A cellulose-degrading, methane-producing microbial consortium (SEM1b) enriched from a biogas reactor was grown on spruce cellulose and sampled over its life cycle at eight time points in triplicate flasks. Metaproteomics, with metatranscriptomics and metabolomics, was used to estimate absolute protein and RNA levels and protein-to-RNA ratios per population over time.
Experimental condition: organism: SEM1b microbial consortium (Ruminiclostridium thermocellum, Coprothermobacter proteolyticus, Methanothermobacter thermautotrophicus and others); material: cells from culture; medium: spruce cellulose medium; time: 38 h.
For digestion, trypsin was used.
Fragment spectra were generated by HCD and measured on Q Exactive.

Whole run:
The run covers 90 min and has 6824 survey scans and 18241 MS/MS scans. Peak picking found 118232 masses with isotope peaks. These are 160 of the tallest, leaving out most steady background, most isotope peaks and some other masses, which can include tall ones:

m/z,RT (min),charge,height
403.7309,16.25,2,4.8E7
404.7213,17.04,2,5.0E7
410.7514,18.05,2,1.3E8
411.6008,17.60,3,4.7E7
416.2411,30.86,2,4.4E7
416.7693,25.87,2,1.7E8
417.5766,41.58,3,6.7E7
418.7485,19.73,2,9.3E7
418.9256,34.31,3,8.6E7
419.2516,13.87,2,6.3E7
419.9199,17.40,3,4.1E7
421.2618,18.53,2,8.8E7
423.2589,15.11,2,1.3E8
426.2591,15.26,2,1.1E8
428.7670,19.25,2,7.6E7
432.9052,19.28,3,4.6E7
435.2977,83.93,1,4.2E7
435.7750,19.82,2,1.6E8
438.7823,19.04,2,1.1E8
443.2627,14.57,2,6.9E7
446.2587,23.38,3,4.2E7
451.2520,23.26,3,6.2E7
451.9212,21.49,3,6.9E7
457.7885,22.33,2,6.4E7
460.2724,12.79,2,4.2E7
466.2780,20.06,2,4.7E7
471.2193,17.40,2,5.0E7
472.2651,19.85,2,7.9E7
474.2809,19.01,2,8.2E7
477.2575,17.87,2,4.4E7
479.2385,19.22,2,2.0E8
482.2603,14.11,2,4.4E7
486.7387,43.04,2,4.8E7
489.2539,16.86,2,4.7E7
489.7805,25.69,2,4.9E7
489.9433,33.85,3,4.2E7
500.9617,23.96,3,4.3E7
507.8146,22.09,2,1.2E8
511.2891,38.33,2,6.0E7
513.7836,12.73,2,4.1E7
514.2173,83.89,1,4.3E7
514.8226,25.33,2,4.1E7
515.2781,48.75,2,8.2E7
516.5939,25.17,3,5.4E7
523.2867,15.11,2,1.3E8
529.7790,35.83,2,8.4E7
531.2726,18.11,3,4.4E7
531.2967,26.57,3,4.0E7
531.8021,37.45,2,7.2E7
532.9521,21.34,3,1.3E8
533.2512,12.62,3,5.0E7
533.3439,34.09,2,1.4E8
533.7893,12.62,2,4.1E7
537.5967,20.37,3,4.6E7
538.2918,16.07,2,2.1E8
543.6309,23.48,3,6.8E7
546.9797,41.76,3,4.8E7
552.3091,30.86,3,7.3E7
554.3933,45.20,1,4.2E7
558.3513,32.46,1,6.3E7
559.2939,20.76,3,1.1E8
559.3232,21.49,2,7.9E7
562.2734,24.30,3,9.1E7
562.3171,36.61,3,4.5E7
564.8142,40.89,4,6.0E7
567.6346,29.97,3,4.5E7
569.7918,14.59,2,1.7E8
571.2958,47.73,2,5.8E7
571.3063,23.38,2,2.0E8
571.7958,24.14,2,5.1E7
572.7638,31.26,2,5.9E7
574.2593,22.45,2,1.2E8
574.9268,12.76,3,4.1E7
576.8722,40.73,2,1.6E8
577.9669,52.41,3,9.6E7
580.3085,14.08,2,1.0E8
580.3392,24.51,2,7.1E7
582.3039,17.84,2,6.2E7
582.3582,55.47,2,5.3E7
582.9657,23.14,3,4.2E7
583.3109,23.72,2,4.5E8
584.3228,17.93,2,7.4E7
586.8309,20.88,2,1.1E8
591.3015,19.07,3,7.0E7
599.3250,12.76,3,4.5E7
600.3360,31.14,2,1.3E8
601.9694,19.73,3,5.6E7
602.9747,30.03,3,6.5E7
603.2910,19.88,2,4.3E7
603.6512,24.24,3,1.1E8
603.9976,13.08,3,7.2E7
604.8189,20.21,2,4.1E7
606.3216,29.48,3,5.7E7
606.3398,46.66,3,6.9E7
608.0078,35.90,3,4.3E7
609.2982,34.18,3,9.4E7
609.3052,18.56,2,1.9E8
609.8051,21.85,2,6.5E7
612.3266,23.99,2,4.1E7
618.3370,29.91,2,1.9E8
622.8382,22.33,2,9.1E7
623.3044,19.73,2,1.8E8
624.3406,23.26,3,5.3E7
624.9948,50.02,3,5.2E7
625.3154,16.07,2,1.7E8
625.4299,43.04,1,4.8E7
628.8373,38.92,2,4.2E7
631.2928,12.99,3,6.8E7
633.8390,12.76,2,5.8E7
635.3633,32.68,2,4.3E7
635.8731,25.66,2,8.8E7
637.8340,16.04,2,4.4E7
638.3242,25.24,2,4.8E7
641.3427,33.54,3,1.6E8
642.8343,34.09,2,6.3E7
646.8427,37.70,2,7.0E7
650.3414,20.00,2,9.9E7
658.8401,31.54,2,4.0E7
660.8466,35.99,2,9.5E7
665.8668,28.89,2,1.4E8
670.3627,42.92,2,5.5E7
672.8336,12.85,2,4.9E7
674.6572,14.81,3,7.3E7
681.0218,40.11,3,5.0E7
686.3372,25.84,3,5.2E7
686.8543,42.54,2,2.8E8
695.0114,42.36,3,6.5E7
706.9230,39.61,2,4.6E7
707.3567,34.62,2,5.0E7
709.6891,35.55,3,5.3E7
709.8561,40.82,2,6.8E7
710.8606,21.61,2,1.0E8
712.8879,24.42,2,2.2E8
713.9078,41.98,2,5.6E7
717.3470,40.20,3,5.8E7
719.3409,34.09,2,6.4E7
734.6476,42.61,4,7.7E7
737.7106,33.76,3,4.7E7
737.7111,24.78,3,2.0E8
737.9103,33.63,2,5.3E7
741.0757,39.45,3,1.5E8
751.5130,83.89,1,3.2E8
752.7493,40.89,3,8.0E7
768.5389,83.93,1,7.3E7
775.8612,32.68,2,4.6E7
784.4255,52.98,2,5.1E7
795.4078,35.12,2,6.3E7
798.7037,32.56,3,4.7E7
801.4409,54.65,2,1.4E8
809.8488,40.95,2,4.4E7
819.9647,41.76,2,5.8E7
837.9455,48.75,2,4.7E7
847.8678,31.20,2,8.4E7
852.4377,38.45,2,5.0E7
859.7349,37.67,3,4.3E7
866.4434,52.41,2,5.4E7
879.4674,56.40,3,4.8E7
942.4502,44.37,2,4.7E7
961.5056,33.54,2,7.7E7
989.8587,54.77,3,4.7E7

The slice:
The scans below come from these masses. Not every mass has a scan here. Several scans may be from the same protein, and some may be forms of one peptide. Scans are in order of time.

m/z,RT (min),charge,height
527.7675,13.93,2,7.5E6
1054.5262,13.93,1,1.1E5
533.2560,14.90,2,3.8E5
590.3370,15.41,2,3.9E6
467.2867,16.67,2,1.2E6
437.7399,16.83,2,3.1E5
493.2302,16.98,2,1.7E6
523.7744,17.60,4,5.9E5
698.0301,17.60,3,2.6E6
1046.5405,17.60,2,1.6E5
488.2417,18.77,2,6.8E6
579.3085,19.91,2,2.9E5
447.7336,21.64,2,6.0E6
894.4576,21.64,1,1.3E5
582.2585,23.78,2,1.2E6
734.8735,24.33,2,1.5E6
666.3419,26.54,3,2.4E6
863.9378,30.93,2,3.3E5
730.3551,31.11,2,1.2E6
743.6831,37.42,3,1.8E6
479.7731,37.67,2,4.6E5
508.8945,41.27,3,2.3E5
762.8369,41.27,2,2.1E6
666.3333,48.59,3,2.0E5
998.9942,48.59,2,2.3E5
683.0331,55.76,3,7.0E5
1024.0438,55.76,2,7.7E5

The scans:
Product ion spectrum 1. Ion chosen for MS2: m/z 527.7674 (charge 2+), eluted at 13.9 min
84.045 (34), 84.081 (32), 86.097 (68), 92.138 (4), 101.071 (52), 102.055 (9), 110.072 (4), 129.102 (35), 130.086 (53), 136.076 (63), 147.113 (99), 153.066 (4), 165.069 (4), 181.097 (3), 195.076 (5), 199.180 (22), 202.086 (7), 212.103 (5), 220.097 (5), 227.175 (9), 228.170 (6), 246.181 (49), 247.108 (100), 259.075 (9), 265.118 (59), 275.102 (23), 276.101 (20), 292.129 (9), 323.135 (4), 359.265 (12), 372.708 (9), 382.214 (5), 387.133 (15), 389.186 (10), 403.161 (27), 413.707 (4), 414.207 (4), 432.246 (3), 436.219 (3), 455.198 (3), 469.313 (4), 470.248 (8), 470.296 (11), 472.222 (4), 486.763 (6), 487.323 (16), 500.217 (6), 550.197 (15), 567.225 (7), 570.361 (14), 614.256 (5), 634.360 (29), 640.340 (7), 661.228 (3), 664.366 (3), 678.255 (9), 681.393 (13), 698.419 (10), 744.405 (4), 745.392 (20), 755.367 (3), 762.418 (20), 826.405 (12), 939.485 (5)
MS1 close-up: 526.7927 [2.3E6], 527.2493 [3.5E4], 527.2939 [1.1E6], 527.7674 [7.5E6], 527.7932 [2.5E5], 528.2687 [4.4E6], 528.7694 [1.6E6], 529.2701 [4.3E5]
Assignment: EYQM(+15.99)QIVK
Assignment confidence: secure, 99%
Source protein: Serine hydroxymethyltransferase (glyA, L7VM08, Thermoclostridium stercorarium)
What each peak is: 84.045 [imm E-H2O] | 84.081 [imm K-NH3] | 86.097 [imm L/I] | 101.071 [imm Q] | 102.055 [a1] | 129.102 [y1-H2O] | 130.086 [y1-NH3] | 136.076 [imm Y] | 147.113 [y1] | 228.170 [y2-H2O] | 246.181 [y2] | 265.118 [a2] | 275.102 [b2-H2O] | 276.101 [internal QM(+15.99)] | 292.129 [internal YQ] | 359.265 [y3] | 389.186 [internal M(+15.99)QI] | 403.161 [b3-H2O] | 469.313 [y4-H2O] | 470.296 [y4-NH3] | 487.323 [y4] | 550.197 [b4-H2O] | 567.225 [internal YQM(+15.99)Q] | 570.361 [y5-CH4SO] | 634.360 [y5] | 678.255 [b5-H2O] | 698.419 [y6-CH4SO] | 745.392 [y6-NH3] | 762.418 [y6]
Likely also present: ILADHAGLDK (2+, m/z 526.79): 227.175 [b2] | 432.246 [y4] | 640.340 [y6] | 755.367 [y7] | 826.405 [y8] | 939.485 [y9]

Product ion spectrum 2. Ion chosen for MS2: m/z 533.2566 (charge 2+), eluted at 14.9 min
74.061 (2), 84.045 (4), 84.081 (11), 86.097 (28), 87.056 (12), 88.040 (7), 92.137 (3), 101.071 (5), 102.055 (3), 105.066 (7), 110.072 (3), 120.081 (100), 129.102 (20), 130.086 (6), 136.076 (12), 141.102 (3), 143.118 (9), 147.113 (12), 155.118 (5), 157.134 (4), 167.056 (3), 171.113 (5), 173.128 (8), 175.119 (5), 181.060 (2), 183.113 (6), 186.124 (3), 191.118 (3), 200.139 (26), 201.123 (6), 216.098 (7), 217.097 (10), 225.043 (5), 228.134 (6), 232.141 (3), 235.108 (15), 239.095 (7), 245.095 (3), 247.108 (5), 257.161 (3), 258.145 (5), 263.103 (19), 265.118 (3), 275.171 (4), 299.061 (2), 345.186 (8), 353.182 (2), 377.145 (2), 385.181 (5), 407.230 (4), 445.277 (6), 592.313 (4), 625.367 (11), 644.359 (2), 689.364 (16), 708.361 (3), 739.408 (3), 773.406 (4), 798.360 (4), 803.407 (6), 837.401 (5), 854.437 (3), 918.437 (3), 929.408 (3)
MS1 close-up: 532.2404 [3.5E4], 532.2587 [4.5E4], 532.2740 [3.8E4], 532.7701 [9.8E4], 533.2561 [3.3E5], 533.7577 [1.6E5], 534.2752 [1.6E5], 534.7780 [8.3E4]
Assignment: FDNPM(+15.99)GLQK
Assignment confidence: secure, 99%
Source protein: Flagellar hook protein FlgE (SAMN05660923_01616, A0A1H2YG92, Tepidimicrobium xylanilyticum)
What each peak is: 84.045 [imm Q-NH3] | 84.081 [imm K-NH3] | 86.097 [imm L/I] | 87.056 [imm N] | 88.040 [imm D] | 101.071 [imm Q] | 120.081 [imm F] | 129.102 [y1-H2O] | 130.086 [y1-NH3] | 143.118 [internal GL-CO] | 147.113 [y1] | 171.113 [internal GL] | 235.108 [a2] | 245.095 [b2-H2O] | 257.161 [y2-H2O] | 258.145 [y2-NH3] | 263.103 [b2] | 275.171 [y2] | 345.186 [y6^2] | 377.145 [b3] | 445.277 [y4] | 592.313 [y5] | 625.367 [y6-CH4SO] | 689.364 [y6] | 739.408 [y7-CH4SO] | 803.407 [y7] | 854.437 [y8-CH4SO] | 918.437 [y8]

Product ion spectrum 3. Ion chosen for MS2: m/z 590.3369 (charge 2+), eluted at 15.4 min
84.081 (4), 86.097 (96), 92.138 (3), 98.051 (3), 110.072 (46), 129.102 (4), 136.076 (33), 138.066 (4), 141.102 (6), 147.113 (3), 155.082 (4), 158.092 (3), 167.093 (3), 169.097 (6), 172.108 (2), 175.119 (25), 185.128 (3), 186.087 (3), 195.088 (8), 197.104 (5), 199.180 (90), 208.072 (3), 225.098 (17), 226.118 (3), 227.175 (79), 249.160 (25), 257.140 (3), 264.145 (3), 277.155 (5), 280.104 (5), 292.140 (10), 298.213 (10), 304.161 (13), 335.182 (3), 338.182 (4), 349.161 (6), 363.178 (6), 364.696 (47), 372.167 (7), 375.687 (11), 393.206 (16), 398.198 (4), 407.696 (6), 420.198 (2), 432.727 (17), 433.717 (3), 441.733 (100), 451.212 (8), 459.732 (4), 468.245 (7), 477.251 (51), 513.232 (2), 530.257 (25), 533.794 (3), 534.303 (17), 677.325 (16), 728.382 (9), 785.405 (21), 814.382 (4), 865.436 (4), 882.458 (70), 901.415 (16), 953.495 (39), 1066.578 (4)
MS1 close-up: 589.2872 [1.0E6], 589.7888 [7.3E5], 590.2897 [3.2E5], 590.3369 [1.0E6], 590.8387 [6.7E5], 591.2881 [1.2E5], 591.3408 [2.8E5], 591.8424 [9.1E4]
Assignment: IIAPGHGPVYR
Assignment confidence: secure, 99%
Source protein: Anaerobic nitric oxide reductase flavorubredoxin NorV (norV, L7VTC7, Thermoclostridium stercorarium)
What each peak is: 86.097 [imm L/I] | 110.072 [imm H] | 136.076 [imm Y] | 141.102 [internal AP-CO] | 155.082 [internal PG] | 158.092 [y1-NH3] | 167.093 [internal GH-CO] | 169.097 [internal AP] | 175.119 [y1] | 185.128 [internal IA] | 195.088 [internal GH] | 199.180 [a2] | 226.118 [internal APG] | 227.175 [b2] | 292.140 [internal PGH] | 298.213 [b3] | 338.182 [y2] | 349.161 [internal PGHG] | 363.178 [internal APGH] | 364.696 [y6^2] | 393.206 [y7^2] | 441.733 [y8^2] | 477.251 [y9^2] | 533.794 [y10^2] | 534.303 [y4] | 728.382 [y6] | 785.405 [y7] | 865.436 [y8-NH3] | 882.458 [y8] | 953.495 [y9] | 1066.578 [y10]
Likely also present: YISHFPEER (2+, m/z 589.29): 277.155 [b2] | 304.161 [y2] | 530.257 [y4] | 677.325 [y5] | 814.382 [y6] | 901.415 [y7]

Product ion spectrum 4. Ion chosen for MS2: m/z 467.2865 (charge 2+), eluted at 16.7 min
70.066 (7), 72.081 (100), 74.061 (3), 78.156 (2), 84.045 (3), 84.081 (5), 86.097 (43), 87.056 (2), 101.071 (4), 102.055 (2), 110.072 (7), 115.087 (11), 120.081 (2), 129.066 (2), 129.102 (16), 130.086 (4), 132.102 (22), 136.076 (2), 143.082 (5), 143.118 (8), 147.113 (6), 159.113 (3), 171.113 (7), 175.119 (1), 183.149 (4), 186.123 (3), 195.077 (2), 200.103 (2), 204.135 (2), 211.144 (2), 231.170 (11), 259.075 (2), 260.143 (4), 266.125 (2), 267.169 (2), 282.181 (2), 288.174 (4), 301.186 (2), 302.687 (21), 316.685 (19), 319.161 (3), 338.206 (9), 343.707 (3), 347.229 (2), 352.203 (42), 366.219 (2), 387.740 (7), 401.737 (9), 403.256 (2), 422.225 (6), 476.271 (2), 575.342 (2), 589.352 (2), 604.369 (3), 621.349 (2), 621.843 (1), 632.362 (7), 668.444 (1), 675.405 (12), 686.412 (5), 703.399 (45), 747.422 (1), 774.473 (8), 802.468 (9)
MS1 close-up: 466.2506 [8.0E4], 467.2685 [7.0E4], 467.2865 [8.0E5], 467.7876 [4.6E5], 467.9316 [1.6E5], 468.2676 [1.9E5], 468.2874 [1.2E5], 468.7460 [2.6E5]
Assignment: AGHRPIAVL
Assignment confidence: secure, 99%
Source protein: Tyrosine--tRNA ligase (tyrS, L7VLL2, Thermoclostridium stercorarium)
What each peak is: 70.066 [imm P] | 72.081 [imm V] | 86.097 [imm L/I] | 101.071 [a2] | 110.072 [imm H] | 129.066 [b2] | 132.102 [y1] | 143.118 [internal AV-CO] | 171.113 [internal AV] | 183.149 [internal PI-CO] | 211.144 [internal PI] | 231.170 [y2] | 260.143 [b5^2] | 266.125 [b3] | 282.181 [internal PIA] | 316.685 [b6^2] | 352.203 [b7^2] | 401.737 [b8^2] | 403.256 [y7^2] | 422.225 [b4] | 604.369 [a6] | 632.362 [b6] | 668.444 [y6] | 675.405 [a7] | 703.399 [b7] | 774.473 [a8] | 802.468 [b8]

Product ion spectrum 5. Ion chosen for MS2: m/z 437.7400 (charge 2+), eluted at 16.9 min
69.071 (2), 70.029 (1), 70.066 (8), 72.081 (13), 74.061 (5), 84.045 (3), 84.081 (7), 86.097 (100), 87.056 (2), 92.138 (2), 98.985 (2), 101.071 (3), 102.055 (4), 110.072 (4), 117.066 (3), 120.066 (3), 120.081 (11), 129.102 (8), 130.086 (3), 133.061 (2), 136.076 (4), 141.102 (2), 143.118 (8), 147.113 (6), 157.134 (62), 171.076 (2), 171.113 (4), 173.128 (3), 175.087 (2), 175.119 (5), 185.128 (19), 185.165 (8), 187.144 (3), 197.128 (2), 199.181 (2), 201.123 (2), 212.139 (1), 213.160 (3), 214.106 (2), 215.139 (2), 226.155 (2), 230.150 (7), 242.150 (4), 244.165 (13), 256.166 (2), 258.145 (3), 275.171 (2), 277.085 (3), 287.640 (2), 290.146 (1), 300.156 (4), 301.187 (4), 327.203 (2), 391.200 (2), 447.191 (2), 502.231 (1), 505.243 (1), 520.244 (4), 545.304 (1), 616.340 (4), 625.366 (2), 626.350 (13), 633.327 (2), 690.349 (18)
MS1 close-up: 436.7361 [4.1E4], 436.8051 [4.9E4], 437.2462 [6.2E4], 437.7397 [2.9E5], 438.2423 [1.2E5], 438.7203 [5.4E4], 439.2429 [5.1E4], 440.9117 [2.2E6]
Assignment: ALGIEM(+15.99)PK
Assignment confidence: secure, 99%
Source protein: Phosphate butyryltransferase (ptb2, B5YA15, Coprothermobacter proteolyticus)
What each peak is: 70.066 [imm P] | 84.045 [imm E-H2O] | 84.081 [imm K-NH3] | 86.097 [imm L/I] | 102.055 [imm E] | 129.102 [y1-H2O] | 130.086 [y1-NH3] | 143.118 [internal LG-CO] | 147.113 [y1] | 157.134 [a2] | 171.113 [internal LG] | 185.128 [b2] | 226.155 [y2-H2O] | 242.150 [b3] | 244.165 [y2] | 277.085 [internal EM(+15.99)] | 300.156 [internal GIE] | 327.203 [y3-CH4SO] | 391.200 [y3] | 447.191 [internal GIEM(+15.99)] | 502.231 [y4-H2O] | 520.244 [y4] | 626.350 [y6-CH4SO] | 633.327 [y5] | 690.349 [y6]

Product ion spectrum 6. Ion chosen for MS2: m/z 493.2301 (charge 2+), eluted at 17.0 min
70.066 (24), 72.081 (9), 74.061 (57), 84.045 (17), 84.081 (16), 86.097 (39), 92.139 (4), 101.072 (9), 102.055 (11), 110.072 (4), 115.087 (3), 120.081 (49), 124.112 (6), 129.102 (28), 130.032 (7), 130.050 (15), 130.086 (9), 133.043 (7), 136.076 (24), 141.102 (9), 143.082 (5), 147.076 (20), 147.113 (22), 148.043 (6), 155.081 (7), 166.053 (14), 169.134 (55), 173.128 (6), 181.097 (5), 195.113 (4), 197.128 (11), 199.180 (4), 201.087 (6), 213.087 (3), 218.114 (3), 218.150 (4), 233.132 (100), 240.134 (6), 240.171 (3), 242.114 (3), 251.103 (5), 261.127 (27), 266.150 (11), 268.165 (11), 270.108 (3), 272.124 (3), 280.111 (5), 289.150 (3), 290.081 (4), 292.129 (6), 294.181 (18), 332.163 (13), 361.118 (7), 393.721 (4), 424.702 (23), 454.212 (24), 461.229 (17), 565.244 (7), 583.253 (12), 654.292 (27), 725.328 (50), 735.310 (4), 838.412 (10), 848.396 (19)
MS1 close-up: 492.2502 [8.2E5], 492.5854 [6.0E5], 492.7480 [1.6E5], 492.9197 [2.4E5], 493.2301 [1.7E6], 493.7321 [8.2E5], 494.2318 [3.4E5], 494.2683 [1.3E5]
Assignment: M(+15.99)LAAEC(+57.02)FK
Assignment confidence: secure, 99%
Source protein: Tyrosine--tRNA ligase (tyrS, L7VLL2, Thermoclostridium stercorarium)
What each peak is: 84.045 [imm E-H2O] | 84.081 [imm K-NH3] | 86.097 [imm L/I] | 102.055 [imm E] | 115.087 [internal AA-CO] | 120.081 [imm F] | 129.102 [y1-H2O] | 130.086 [y1-NH3] | 133.043 [imm C(cam)] | 143.082 [internal AA] | 147.113 [y1] | 197.128 [b2-CH4SO] | 201.087 [internal AE] | 233.132 [a2] | 261.127 [b2] | 268.165 [b3-CH4SO] | 272.124 [internal AAE] | 290.081 [internal EC(+57.02)] | 292.129 [y4^2] | 294.181 [y2] | 332.163 [b3] | 361.118 [internal AEC(+57.02)] | 454.212 [y3] | 461.229 [precursor-CH4SO^2] | 565.244 [y4-H2O] | 583.253 [y4] | 654.292 [y5] | 725.328 [y6] | 838.412 [y7]

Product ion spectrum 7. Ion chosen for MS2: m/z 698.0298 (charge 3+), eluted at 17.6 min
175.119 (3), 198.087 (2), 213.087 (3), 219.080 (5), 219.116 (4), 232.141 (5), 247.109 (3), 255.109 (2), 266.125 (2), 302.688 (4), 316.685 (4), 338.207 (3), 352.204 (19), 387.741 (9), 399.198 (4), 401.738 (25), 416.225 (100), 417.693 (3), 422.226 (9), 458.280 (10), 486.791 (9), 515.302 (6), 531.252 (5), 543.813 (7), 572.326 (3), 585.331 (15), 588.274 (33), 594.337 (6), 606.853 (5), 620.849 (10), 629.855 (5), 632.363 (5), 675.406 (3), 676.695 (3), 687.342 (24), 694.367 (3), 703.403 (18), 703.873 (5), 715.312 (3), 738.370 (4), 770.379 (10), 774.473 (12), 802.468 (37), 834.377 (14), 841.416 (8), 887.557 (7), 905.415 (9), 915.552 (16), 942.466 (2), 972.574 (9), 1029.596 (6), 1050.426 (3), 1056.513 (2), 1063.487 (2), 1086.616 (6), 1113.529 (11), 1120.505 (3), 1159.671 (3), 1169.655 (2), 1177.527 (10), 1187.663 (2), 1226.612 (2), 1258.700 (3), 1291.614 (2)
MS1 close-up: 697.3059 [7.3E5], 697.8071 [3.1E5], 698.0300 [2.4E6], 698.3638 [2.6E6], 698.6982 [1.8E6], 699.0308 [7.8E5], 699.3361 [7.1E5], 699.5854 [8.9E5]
Relative to scan 4, the neutral mass is about 1158.51 Da heavier. The peaks in common include scan 4's b3, b4, b6, b6^2, b7, b7^2, b8 and b8^2.
Assignment: AGHRPIAVLGGGTAM(+15.99)VGDPSGR
Assignment confidence: secure, 99%
Source protein: Tyrosine--tRNA ligase (tyrS, L7VLL2, Thermoclostridium stercorarium)
What each peak is: 175.119 [y1] | 213.087 [internal DP] | 219.080 [internal AM(+15.99)] | 219.116 [internal M(+15.99)V-CO] | 232.141 [y2] | 247.109 [internal M(+15.99)V] | 266.125 [b3] | 316.685 [b6^2] | 352.204 [b7^2] | 399.198 [y4-NH3] | 401.738 [b8^2] | 416.225 [y4] | 417.693 [y8^2] | 422.226 [b4] | 458.280 [b9^2] | 486.791 [b10^2] | 515.302 [b11^2] | 531.252 [y5] | 543.813 [b12^2] | 585.331 [b13-H2O^2] | 588.274 [y6] | 594.337 [b13^2] | 620.849 [b14-H2O^2] | 629.855 [b14^2] | 632.363 [b6] | 675.406 [a7] | 676.695 [precursor-CH4SO^3] | 687.342 [y7] | 694.367 [b15-H2O^2] | 703.403 [b7] | 770.379 [y8-CH4SO] | 774.473 [a8] | 802.468 [b8] | 834.377 [y8] | 841.416 [y9-CH4SO] | 887.557 [a9] | 905.415 [y9] | 915.552 [b9] | 942.466 [y10-CH4SO] | 972.574 [b10] | 1029.596 [b11] | 1056.513 [y12-CH4SO] | 1063.487 [y11] | 1086.616 [b12] | 1113.529 [y13-CH4SO] | 1120.505 [y12] | 1159.671 [a13] | 1169.655 [b13-H2O] | 1177.527 [y13] | 1187.663 [b13] | 1226.612 [y14-CH4SO] | 1258.700 [b14]

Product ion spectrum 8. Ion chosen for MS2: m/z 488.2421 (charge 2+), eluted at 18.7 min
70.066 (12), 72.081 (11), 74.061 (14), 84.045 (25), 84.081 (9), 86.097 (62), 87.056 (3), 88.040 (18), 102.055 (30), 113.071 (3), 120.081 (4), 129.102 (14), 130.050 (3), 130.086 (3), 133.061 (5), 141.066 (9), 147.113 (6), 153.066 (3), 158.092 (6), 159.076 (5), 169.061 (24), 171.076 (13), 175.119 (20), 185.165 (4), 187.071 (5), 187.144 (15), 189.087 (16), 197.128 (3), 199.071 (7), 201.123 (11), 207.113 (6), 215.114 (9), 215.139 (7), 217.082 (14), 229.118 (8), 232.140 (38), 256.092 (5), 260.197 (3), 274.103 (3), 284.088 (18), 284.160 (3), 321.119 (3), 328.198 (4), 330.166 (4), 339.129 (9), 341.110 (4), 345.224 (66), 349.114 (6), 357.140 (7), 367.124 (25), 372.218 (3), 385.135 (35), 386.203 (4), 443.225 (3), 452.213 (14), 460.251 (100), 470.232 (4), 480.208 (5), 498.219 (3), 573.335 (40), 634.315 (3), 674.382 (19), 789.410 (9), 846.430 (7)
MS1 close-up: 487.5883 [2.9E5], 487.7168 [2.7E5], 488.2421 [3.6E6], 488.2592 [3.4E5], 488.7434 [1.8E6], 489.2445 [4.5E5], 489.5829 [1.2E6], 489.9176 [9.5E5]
Assignment: EGDTLDLGR
Assignment confidence: secure, 99%
Source protein: Anaerobic nitric oxide reductase flavorubredoxin NorV (norV, L7VTC7, Thermoclostridium stercorarium)
What each peak is: 74.061 [imm T] | 84.045 [imm E-H2O] | 86.097 [imm L/I] | 88.040 [imm D] | 102.055 [a1] | 158.092 [y1-NH3] | 159.076 [a2] | 169.061 [b2-H2O] | 175.119 [y1] | 187.071 [b2] | 187.144 [internal TL-CO] | 189.087 [internal DT-CO] | 197.128 [internal TL-H2O] | 199.071 [internal DT-H2O] | 201.123 [internal LD-CO] | 215.114 [y2-NH3] | 215.139 [internal TL] | 217.082 [internal DT] | 229.118 [internal LD] | 232.140 [y2] | 274.103 [a3] | 284.088 [b3-H2O] | 328.198 [y3-NH3] | 330.166 [internal DTL] | 345.224 [y3] | 385.135 [b4-H2O] | 386.203 [y7-H2O^2] | 443.225 [y4-NH3] | 460.251 [y4] | 498.219 [b5-H2O] | 573.335 [y5] | 674.382 [y6] | 789.410 [y7] | 846.430 [y8]

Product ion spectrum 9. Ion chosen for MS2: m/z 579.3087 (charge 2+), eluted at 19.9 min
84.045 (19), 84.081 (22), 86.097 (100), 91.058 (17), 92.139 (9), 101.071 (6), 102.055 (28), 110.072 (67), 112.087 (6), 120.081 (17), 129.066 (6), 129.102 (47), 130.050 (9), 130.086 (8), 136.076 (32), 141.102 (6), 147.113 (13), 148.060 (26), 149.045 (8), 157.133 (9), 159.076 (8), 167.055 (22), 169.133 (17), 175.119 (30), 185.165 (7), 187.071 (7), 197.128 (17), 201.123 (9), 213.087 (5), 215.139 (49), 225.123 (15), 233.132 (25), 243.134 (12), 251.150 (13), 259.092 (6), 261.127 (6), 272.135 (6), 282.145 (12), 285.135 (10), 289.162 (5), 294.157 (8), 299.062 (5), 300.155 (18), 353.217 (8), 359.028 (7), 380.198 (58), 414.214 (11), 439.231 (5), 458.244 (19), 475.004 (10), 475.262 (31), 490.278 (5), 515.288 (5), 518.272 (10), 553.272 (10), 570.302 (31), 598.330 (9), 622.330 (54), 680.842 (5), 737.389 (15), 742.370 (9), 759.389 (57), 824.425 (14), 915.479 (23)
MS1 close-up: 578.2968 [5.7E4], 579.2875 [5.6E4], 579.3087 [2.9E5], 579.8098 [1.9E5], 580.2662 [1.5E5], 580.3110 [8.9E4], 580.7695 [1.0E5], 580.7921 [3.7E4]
Assignment: EIGVHFSVNR
Assignment confidence: secure, 99%
Source protein: Tyrosine--tRNA ligase (tyrS, L7VLL2, Thermoclostridium stercorarium)
What each peak is: 84.045 [imm E-H2O] | 86.097 [imm L/I] | 102.055 [a1] | 110.072 [imm H] | 112.087 [imm R-NH3] | 120.081 [imm F] | 175.119 [y1] | 215.139 [a2] | 225.123 [b2-H2O] | 243.134 [b2] | 272.135 [y2-NH3] | 282.145 [b3-H2O] | 285.135 [internal HF] | 289.162 [y2] | 294.157 [internal GVH] | 300.155 [b3] | 380.198 [y6^2] | 458.244 [y8^2] | 475.262 [y4] | 518.272 [b5-H2O] | 570.302 [precursor-H2O^2] | 622.330 [y5] | 742.370 [y6-NH3] | 759.389 [y6] | 915.479 [y8]

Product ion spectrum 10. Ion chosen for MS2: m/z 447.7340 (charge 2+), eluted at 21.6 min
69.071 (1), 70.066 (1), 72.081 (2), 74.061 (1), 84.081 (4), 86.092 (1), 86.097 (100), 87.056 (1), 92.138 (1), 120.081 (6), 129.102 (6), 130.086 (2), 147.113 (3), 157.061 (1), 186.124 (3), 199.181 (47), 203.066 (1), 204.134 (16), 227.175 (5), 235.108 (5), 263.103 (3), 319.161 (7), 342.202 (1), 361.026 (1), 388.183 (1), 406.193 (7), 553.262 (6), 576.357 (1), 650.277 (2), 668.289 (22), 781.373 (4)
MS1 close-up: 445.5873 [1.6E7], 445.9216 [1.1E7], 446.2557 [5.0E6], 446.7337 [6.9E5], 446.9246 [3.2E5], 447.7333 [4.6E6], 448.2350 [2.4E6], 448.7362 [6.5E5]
Assignment: LIDFSDGK
Assignment confidence: secure, 99%
Source protein: Tyrosine--tRNA ligase (tyrS, L7VLL2, Thermoclostridium stercorarium)
What each peak is: 84.081 [imm K-NH3] | 86.097 [imm L/I] | 120.081 [imm F] | 129.102 [y1-H2O] | 130.086 [y1-NH3] | 147.113 [y1] | 186.124 [y2-H2O] | 199.181 [a2] | 203.066 [internal SD] | 204.134 [y2] | 227.175 [b2] | 235.108 [internal FS] | 263.103 [internal DF] | 319.161 [y3] | 342.202 [b3] | 388.183 [y4-H2O] | 406.193 [y4] | 553.262 [y5] | 650.277 [y6-H2O] | 668.289 [y6] | 781.373 [y7]

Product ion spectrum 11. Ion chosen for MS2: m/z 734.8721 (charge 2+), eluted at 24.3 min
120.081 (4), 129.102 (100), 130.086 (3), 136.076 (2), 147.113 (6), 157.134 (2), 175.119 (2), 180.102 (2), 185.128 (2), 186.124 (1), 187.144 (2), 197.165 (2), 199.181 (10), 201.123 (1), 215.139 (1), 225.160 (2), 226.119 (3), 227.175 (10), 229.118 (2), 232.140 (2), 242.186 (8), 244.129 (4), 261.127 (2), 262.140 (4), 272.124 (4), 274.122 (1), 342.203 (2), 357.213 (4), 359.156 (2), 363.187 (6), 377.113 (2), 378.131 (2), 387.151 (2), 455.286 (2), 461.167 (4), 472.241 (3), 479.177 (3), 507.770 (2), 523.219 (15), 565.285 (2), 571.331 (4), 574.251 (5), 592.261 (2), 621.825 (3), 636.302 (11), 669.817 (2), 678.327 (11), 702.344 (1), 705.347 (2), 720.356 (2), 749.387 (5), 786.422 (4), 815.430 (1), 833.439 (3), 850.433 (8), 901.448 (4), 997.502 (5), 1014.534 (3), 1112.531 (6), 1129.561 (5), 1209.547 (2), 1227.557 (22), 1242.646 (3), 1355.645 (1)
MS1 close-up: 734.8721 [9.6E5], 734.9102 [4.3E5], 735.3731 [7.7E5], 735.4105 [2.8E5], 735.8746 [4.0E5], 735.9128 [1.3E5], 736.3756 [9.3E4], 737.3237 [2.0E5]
Assignment: IKDDFTIVC(+57.02)TEK
Assignment confidence: uncertain, 45%
Not ruled out: IKDDFTVIC(+57.02)TEK, outside chance, 30%
What each peak is (first sequence): 120.081 [imm F] | 129.102 [y1-H2O] | 130.086 [y1-NH3] | 147.113 [y1] | 225.160 [b2-NH3] | 242.186 [b2] | 357.213 [b3] | 359.156 [internal KDD] | 378.131 [internal DDF] | 472.241 [b4] | 479.177 [internal DDFT] | 636.302 [y5] | 669.817 [y11-NH3^2] | 678.327 [y11^2] | 702.344 [b6-H2O] | 720.356 [b6] | 749.387 [y6] | 815.430 [b7-H2O] | 833.439 [b7] | 850.433 [y7] | 997.502 [y8] | 1112.531 [y9] | 1209.547 [y10-H2O] | 1227.557 [y10] | 1355.645 [y11]

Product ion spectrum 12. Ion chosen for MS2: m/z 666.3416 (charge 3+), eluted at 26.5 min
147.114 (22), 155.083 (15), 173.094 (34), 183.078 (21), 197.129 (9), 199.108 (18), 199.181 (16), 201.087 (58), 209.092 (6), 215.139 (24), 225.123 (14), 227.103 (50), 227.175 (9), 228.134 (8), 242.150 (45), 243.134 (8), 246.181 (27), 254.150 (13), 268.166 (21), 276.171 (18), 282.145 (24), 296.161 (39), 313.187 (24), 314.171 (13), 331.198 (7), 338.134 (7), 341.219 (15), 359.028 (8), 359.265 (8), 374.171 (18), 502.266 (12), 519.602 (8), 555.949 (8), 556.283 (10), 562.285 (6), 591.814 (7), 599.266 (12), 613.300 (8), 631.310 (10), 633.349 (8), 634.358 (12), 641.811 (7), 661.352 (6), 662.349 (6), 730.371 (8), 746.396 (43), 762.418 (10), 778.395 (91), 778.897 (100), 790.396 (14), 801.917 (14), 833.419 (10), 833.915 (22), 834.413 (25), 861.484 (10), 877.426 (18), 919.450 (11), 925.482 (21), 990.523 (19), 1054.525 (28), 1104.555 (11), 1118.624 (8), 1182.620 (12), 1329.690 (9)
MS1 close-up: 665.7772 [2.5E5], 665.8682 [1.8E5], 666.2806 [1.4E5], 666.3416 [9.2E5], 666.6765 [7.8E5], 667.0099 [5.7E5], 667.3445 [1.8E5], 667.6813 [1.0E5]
Compared with scan 1, the neutral mass is about 942.48 Da heavier. Shared peaks include that scan's y1, y2, y3, y5 and y6.
Assignment: EALQPEFKEYQM(+15.99)QIVK
Assignment confidence: secure, 99%
Source protein: Serine hydroxymethyltransferase (glyA, L7VM08, Thermoclostridium stercorarium)
What each peak is: 147.114 [y1] | 173.094 [a2] | 183.078 [b2-H2O] | 201.087 [b2] | 246.181 [y2] | 296.161 [b3-H2O] | 313.187 [internal ALQ] | 314.171 [b3] | 341.219 [internal QIV] | 359.265 [y3] | 374.171 [internal PEF] | 502.266 [internal PEFK] | 591.814 [y9^2] | 631.310 [internal PEFKE] | 634.358 [y5] | 746.396 [y12-CH4SO^2] | 762.418 [y6] | 778.395 [y12^2] | 778.897 [y12^2 isotope] | 833.419 [y13-H2O^2] | 833.915 [y13-NH3^2] | 834.413 [y13-NH3^2 isotope] | 861.484 [y7-CH4SO] | 925.482 [y7] | 990.523 [y8-CH4SO] | 1054.525 [y8] | 1118.624 [y9-CH4SO] | 1182.620 [y9] | 1329.690 [y10]

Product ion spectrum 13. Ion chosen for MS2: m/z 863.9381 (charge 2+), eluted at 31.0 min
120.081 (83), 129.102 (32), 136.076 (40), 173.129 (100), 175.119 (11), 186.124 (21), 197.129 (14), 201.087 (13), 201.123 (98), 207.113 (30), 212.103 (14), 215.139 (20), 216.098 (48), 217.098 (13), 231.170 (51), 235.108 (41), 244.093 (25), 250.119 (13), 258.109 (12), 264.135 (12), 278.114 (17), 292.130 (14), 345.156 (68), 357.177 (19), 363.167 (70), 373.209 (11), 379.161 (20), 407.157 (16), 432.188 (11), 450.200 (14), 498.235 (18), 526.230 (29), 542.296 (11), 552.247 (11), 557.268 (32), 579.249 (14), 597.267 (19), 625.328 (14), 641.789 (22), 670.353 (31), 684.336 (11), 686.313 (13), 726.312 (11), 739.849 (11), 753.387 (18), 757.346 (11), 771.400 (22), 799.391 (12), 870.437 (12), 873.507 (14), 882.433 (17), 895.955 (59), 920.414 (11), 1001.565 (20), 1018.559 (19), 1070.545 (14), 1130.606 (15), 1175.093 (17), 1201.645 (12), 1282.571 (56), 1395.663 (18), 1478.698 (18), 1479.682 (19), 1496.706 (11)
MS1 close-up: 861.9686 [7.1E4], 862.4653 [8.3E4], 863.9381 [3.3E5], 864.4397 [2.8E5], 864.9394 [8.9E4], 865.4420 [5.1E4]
Assignment: FSQYAEGAGKNEVTIL
Assignment confidence: probable, 90%
Source protein: Anaerobic nitric oxide reductase flavorubredoxin NorV (norV, L7VTC7, Thermoclostridium stercorarium)
What each peak is: 120.081 [imm F] | 136.076 [imm Y] | 207.113 [a2] | 217.098 [b2-H2O] | 235.108 [b2] | 258.109 [internal AEG] | 345.156 [b3-H2O] | 363.167 [b3] | 379.161 [internal SQY] | 450.200 [internal SQYA] | 498.235 [a4] | 526.230 [b4] | 597.267 [b5] | 641.789 [b12^2] | 726.312 [b6] | 873.507 [y8] | 1001.565 [y10] | 1130.606 [y11] | 1201.645 [y12] | 1282.571 [b12]

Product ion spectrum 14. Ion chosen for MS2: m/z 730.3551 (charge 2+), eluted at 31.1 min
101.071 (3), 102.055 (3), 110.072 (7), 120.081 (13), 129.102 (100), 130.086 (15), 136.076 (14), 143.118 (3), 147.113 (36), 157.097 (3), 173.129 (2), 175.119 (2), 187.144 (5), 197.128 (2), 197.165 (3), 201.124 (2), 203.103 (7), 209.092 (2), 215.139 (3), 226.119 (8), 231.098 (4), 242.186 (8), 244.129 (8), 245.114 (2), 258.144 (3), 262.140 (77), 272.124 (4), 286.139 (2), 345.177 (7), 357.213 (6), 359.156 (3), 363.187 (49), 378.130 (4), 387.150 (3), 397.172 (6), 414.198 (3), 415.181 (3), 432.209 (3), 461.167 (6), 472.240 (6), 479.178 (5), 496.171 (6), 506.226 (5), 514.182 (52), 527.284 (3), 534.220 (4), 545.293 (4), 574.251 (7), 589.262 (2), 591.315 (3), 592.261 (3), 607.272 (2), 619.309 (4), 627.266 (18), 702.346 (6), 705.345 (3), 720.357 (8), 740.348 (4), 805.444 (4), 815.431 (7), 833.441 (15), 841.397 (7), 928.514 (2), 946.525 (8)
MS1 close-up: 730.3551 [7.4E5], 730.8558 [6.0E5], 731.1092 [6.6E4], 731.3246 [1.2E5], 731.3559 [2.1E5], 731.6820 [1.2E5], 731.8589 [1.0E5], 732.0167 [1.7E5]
Assignment: IKDDFTIVC(+47.98)TEK
Assignment confidence: favoured, 65%
Not ruled out: IKDDFTVIC(+47.98)TEK, outside chance, 5%
What each peak is (first sequence): 102.055 [imm E] | 120.081 [imm F] | 129.102 [y1-H2O] | 130.086 [y1-NH3] | 147.113 [y1] | 242.186 [b2] | 258.144 [y2-H2O] | 357.213 [b3] | 359.156 [internal KDD] | 378.130 [internal DDF] | 472.240 [b4] | 479.178 [internal DDFT] | 506.226 [internal KDDF] | 591.315 [a5] | 619.309 [b5] | 627.266 [y5] | 702.346 [b6-H2O] | 720.357 [b6] | 740.348 [y6] | 805.444 [a7] | 815.431 [b7-H2O] | 833.441 [b7] | 841.397 [y7]

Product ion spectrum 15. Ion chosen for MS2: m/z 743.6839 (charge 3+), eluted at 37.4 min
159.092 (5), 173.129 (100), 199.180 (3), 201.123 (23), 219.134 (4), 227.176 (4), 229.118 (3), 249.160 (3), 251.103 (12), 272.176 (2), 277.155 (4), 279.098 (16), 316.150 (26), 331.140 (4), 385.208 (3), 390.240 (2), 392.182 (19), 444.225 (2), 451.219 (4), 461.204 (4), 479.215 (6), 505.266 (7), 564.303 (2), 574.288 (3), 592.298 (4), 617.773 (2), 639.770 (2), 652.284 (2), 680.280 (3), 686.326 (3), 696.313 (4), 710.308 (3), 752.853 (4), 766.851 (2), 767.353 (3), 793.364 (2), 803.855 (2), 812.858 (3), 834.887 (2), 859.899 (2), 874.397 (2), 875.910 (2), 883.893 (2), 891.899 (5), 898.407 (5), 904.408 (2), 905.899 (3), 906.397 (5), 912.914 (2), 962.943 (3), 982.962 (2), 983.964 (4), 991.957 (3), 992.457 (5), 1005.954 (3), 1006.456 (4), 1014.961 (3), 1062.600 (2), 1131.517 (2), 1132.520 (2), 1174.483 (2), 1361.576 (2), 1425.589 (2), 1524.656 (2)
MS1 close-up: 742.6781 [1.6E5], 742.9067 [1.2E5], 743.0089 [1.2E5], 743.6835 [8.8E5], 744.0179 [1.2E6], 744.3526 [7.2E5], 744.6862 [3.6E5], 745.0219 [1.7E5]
Assignment: SIDYLIVNHM(+15.99)EPDHSGWIS
Assignment confidence: secure, 99%
Source protein: Anaerobic nitric oxide reductase flavorubredoxin NorV (norV, L7VTC7, Thermoclostridium stercorarium)
What each peak is: 159.092 [imm W] | 173.129 [a2] | 199.180 [internal LI-CO] | 201.123 [b2] | 219.134 [y2] | 227.176 [internal LI] | 229.118 [internal ID] | 249.160 [internal YL-CO] | 251.103 [internal DY-CO] | 277.155 [internal YL] | 279.098 [internal DY] | 316.150 [b3] | 331.140 [internal SGW] | 390.240 [internal YLI] | 392.182 [internal IDY] | 444.225 [y4-H2O] | 451.219 [a4] | 461.204 [b4-H2O] | 479.215 [b4] | 505.266 [internal IDYL] | 564.303 [a5] | 574.288 [b5-H2O] | 592.298 [b5] | 680.280 [internal PDHSGW] | 686.326 [y6] | 875.910 [y15^2] | 898.407 [y8] | 904.408 [b16-NH3^2] | 912.914 [b16^2] | 982.962 [y17-CH4SO^2] | 1005.954 [b17^2] | 1006.456 [y17-NH3^2] | 1014.961 [y17^2] | 1174.483 [y10] | 1425.589 [y12] | 1524.656 [y13]

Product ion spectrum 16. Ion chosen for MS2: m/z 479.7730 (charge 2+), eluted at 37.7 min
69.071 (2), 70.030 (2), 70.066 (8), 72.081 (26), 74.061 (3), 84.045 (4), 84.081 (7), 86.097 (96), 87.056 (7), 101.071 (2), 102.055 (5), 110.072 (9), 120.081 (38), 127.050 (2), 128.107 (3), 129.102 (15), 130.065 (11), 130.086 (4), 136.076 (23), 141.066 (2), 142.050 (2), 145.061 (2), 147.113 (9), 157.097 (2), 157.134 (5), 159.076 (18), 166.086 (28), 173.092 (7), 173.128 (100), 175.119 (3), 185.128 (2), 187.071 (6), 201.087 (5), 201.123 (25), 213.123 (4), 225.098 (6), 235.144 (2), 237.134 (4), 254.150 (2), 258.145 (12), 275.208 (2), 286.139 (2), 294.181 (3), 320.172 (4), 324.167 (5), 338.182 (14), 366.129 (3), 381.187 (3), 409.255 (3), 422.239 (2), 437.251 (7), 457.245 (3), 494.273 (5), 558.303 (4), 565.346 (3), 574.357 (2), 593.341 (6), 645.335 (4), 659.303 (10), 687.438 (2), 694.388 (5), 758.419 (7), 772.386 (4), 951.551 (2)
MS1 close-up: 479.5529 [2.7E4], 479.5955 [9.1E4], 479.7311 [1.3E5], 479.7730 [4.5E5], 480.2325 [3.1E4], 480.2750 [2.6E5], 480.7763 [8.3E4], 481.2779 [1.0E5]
Assignment: SLLSHVGVF
Assignment confidence: favoured, 65%
Source protein: Phosphate butyryltransferase (ptb2, B5YA15, Coprothermobacter proteolyticus), if the peptide is right
What each peak is: 72.081 [imm V] | 86.097 [imm L/I] | 110.072 [imm H] | 120.081 [imm F] | 129.102 [internal VG-CO] | 157.097 [internal VG] | 166.086 [y1] | 173.128 [a2] | 201.123 [b2] | 225.098 [internal SH] | 237.134 [internal HV] | 320.172 [internal LSH-H2O] | 324.167 [internal SHV] | 338.182 [internal LSH] | 381.187 [internal SHVG] | 437.251 [internal LSHV] | 558.303 [y5] | 645.335 [y6] | 694.388 [b7] | 758.419 [y7]

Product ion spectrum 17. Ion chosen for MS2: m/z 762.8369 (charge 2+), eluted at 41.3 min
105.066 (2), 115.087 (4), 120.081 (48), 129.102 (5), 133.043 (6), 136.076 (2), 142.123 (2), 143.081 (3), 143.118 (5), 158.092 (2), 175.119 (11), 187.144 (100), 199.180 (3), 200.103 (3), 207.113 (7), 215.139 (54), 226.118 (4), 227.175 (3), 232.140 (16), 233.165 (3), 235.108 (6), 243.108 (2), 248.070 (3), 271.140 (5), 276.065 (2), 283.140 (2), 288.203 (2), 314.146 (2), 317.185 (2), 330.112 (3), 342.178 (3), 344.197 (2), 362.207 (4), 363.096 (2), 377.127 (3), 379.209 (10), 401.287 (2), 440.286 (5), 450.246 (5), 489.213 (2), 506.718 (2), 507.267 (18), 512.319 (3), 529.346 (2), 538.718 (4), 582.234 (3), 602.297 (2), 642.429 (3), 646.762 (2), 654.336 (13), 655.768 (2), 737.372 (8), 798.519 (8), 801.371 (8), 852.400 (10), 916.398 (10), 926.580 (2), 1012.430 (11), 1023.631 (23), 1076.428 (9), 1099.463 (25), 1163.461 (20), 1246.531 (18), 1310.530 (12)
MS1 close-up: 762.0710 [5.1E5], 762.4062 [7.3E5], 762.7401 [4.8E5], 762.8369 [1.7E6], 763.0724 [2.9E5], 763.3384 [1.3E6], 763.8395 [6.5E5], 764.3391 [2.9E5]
Assignment: TLFSC(+57.02)DM(+15.99)FGAFGR
Assignment confidence: secure, 99%
Source protein: Anaerobic nitric oxide reductase flavorubredoxin NorV (norV, L7VTC7, Thermoclostridium stercorarium)
What each peak is: 120.081 [imm F] | 133.043 [imm C(cam)] | 158.092 [y1-NH3] | 175.119 [y1] | 187.144 [a2] | 207.113 [internal FS-CO] | 215.139 [b2] | 232.140 [y2] | 235.108 [internal FS] | 248.070 [internal SC(+57.02)] | 276.065 [internal C(+57.02)D] | 344.197 [b3-H2O] | 362.207 [b3] | 363.096 [internal SC(+57.02)D] | 379.209 [y3] | 450.246 [y4] | 506.718 [y9-CH4SO^2] | 507.267 [y5] | 538.718 [y9^2] | 582.234 [y10^2] | 646.762 [y11-H2O^2] | 654.336 [y6] | 655.768 [y11^2] | 737.372 [y7-CH4SO] | 801.371 [y7] | 852.400 [y8-CH4SO] | 916.398 [y8] | 1012.430 [y9-CH4SO] | 1076.428 [y9] | 1099.463 [y10-CH4SO] | 1163.461 [y10] | 1246.531 [y11-CH4SO] | 1310.530 [y11]

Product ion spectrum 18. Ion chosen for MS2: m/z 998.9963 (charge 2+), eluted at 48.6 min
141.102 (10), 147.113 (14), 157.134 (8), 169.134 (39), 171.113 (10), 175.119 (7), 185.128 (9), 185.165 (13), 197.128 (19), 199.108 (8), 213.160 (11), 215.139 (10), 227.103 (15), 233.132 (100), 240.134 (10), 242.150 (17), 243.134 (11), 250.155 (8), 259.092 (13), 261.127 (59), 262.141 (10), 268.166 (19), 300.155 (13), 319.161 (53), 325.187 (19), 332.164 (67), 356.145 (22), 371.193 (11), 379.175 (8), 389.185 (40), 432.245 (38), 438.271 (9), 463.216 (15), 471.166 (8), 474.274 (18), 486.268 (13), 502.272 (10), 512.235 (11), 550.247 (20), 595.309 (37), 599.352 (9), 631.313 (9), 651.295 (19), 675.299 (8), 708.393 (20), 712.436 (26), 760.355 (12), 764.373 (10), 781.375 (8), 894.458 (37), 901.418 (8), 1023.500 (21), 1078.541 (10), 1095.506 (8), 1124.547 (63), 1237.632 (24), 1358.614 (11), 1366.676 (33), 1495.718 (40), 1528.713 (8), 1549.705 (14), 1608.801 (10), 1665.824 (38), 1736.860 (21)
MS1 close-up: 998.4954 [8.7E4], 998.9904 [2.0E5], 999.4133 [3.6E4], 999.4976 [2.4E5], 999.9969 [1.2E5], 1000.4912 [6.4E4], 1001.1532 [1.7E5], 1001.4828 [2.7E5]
Assignment: M(+15.99)IAGLEEITEGELYIGDK
Assignment confidence: secure, 99%
Source protein: Maltodextrin import ATP-binding protein MsmX (msmX, L7VTH6, Thermoclostridium stercorarium)
What each peak is: 147.113 [y1] | 157.134 [internal IA-CO] | 171.113 [internal GL] | 185.128 [internal IA] | 197.128 [b2-CH4SO] | 215.139 [internal IT] | 233.132 [a2] | 242.150 [internal IAG] | 243.134 [internal LE] | 259.092 [internal EE] | 261.127 [b2] | 262.141 [y2] | 268.166 [b3-CH4SO] | 300.155 [internal GLE] | 319.161 [y3] | 325.187 [b4-CH4SO] | 332.164 [b3] | 371.193 [internal AGLE] | 389.185 [b4] | 432.245 [y4] | 438.271 [b5-CH4SO] | 463.216 [internal GELY] | 474.274 [a5] | 502.272 [b5] | 595.309 [y5] | 631.313 [b6] | 708.393 [y6] | 760.355 [b7] | 894.458 [y8] | 1023.500 [y9] | 1124.547 [y10] | 1237.632 [y11] | 1366.676 [y12] | 1495.718 [y13] | 1608.801 [y14] | 1665.824 [y15] | 1736.860 [y16]

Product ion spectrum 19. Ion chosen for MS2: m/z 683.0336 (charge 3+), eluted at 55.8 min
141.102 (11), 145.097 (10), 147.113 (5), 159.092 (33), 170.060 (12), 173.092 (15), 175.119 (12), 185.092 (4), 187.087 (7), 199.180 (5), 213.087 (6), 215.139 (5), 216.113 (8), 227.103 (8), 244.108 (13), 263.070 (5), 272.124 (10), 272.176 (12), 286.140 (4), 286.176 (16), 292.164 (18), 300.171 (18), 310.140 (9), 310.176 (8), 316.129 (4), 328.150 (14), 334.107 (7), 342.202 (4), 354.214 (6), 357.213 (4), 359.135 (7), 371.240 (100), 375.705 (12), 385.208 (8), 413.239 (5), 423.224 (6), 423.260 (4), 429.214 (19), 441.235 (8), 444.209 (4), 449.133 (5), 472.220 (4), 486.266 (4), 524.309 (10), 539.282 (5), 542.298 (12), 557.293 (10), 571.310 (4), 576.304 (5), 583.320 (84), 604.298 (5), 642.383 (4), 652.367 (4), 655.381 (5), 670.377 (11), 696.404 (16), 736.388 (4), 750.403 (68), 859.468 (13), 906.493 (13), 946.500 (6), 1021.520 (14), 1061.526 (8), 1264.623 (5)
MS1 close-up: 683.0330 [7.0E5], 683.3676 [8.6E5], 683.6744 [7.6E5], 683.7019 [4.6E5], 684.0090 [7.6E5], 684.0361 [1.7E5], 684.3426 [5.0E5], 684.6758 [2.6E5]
Assignment: TAIIDGVIGWDGVPETLYK
Assignment confidence: secure, 99%
Source protein: Anaerobic nitric oxide reductase flavorubredoxin NorV (norV, L7VTC7, Thermoclostridium stercorarium)
What each peak is: 145.097 [a2] | 147.113 [y1] | 159.092 [imm W] | 173.092 [b2] | 272.124 [internal DGV] | 286.140 [internal IDG] | 286.176 [b3] | 292.164 [y2-H2O] | 310.140 [internal PET-H2O] | 310.176 [y2] | 328.150 [internal PET] | 342.202 [internal IID] | 359.135 [internal GWD] | 375.705 [y6^2] | 385.208 [internal IDGV] | 413.239 [internal AIID] | 423.260 [y3] | 441.235 [internal PETL] | 472.220 [internal IGWD] | 524.309 [y4] | 571.310 [b6] | 604.298 [y10^2] | 642.383 [a7] | 652.367 [b7-H2O] | 670.377 [b7] | 750.403 [y6] | 906.493 [y8] | 1021.520 [y9] | 1264.623 [y11]
Likely also present: IWELIDAM(+15.99)DSYIPDPVR (3+, m/z 683.67): 175.119 [y1] | 300.171 [b2] | 371.240 [y3] | 429.214 [b3] | 486.266 [y4] | 542.298 [b4] | 583.320 [y5] | 655.381 [b5] | 696.404 [y6] | 859.468 [y7] | 946.500 [y8] | 1061.526 [y9]

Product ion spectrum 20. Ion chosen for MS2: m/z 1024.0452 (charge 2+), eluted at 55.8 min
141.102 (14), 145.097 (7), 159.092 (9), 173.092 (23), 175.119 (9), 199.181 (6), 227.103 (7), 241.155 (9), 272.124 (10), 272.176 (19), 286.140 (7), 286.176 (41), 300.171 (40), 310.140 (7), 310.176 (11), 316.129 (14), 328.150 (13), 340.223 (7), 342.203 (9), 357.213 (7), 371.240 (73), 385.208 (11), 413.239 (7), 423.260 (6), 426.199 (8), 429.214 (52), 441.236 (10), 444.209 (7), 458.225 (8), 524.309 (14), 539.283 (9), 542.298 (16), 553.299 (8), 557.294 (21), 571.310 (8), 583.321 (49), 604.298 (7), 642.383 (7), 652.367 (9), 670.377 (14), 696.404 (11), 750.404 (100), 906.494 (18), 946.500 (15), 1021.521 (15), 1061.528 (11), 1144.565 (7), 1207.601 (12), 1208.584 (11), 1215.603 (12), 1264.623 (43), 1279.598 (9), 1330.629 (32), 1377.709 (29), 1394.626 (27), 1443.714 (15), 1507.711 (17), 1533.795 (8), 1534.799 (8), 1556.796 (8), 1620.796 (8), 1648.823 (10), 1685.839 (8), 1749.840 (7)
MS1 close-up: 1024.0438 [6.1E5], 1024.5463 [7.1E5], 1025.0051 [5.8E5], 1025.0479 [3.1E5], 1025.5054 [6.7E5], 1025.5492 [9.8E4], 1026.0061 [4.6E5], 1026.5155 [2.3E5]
Same neutral mass as scan 19, in a different charge state and at about the same time. The peaks in common include scan 19's y2, y3, y4, y6, y8, y9, y10^2 and y11.
Assignment: TAIIDGVIGWDGVPETLYK
Assignment confidence: secure, 99%
Source protein: Anaerobic nitric oxide reductase flavorubredoxin NorV (norV, L7VTC7, Thermoclostridium stercorarium)
What each peak is: 145.097 [a2] | 159.092 [imm W] | 173.092 [b2] | 272.124 [internal DGV] | 286.140 [internal IDG] | 286.176 [b3] | 310.140 [internal PET-H2O] | 310.176 [y2] | 328.150 [internal PET] | 342.203 [internal IID] | 385.208 [internal IDGV] | 413.239 [internal AIID] | 423.260 [y3] | 441.236 [internal PETL] | 524.309 [y4] | 553.299 [b6-H2O] | 571.310 [b6] | 604.298 [y10^2] | 642.383 [a7] | 652.367 [b7-H2O] | 670.377 [b7] | 750.404 [y6] | 906.494 [y8] | 1021.521 [y9] | 1207.601 [y10] | 1264.623 [y11] | 1377.709 [y12] | 1533.795 [y14] | 1534.799 [y14 isotope] | 1648.823 [y15]
Likely also present: IWELIDAM(+15.99)DSYIPDPVR (2+, m/z 1025.01): 175.119 [y1] | 300.171 [b2] | 371.240 [y3] | 429.214 [b3] | 542.298 [b4] | 583.321 [y5] | 696.404 [y6] | 946.500 [y8] | 1061.528 [y9] | 1279.598 [y11] | 1394.626 [y12] | 1507.711 [y13] | 1620.796 [y14] | 1749.840 [y15]

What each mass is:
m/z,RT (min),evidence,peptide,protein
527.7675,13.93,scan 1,EYQM(+15.99)QIVK,glyA
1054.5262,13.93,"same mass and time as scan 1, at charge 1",EYQM(+15.99)QIVK,glyA
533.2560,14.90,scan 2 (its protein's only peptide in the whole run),FDNPM(+15.99)GLQK,Flagellar hook protein FlgE (A0A1H2YG92) (rests on one peptide)
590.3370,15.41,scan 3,IIAPGHGPVYR,norV
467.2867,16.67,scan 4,AGHRPIAVL,tyrS
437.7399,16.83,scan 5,ALGIEM(+15.99)PK,ptb2
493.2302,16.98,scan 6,M(+15.99)LAAEC(+57.02)FK,tyrS
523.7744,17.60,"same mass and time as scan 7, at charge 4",AGHRPIAVLGGGTAM(+15.99)VGDPSGR,tyrS
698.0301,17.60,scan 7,AGHRPIAVLGGGTAM(+15.99)VGDPSGR,tyrS
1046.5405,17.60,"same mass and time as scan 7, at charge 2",AGHRPIAVLGGGTAM(+15.99)VGDPSGR,tyrS
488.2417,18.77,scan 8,EGDTLDLGR,norV
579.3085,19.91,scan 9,EIGVHFSVNR,tyrS
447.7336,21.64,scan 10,LIDFSDGK,tyrS
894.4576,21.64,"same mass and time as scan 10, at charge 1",LIDFSDGK,tyrS
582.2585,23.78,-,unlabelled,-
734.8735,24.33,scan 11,IKDDFTIVC(+57.02)TEK (only a guess),-
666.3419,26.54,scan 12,EALQPEFKEYQM(+15.99)QIVK,glyA
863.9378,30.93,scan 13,FSQYAEGAGKNEVTIL,norV
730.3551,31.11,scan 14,IKDDFTIVC(+47.98)TEK (uncertain),-
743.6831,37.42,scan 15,SIDYLIVNHM(+15.99)EPDHSGWIS,norV
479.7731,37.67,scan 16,SLLSHVGVF (uncertain),"ptb2, if the peptide is right"
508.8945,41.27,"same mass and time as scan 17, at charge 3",TLFSC(+57.02)DM(+15.99)FGAFGR,norV
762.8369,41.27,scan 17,TLFSC(+57.02)DM(+15.99)FGAFGR,norV
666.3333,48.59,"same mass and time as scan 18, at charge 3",M(+15.99)IAGLEEITEGELYIGDK,msmX
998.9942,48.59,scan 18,M(+15.99)IAGLEEITEGELYIGDK,msmX
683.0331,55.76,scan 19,TAIIDGVIGWDGVPETLYK,norV
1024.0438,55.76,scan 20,TAIIDGVIGWDGVPETLYK,norV

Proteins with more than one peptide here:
- Scans 1 and 12: 2 peptides of Serine hydroxymethyltransferase (glyA, L7VM08, Thermoclostridium stercorarium). These scans cover residues 274-289 of its 411 residues.
- Scans 3, 8, 13, 15, 17, 19 and 20: 6 peptides of Anaerobic nitric oxide reductase flavorubredoxin NorV (norV, L7VTC7, Thermoclostridium stercorarium). These scans cover residues 44-62, 73-91, 126-134, 161-173, 224-234 and 247-262 of its 407 residues.
- Scans 4, 6, 7, 9 and 10: 5 peptides of Tyrosine--tRNA ligase (tyrS, L7VLL2, Thermoclostridium stercorarium). These scans cover residues 63-84, 110-117 and 138-155 of its 410 residues.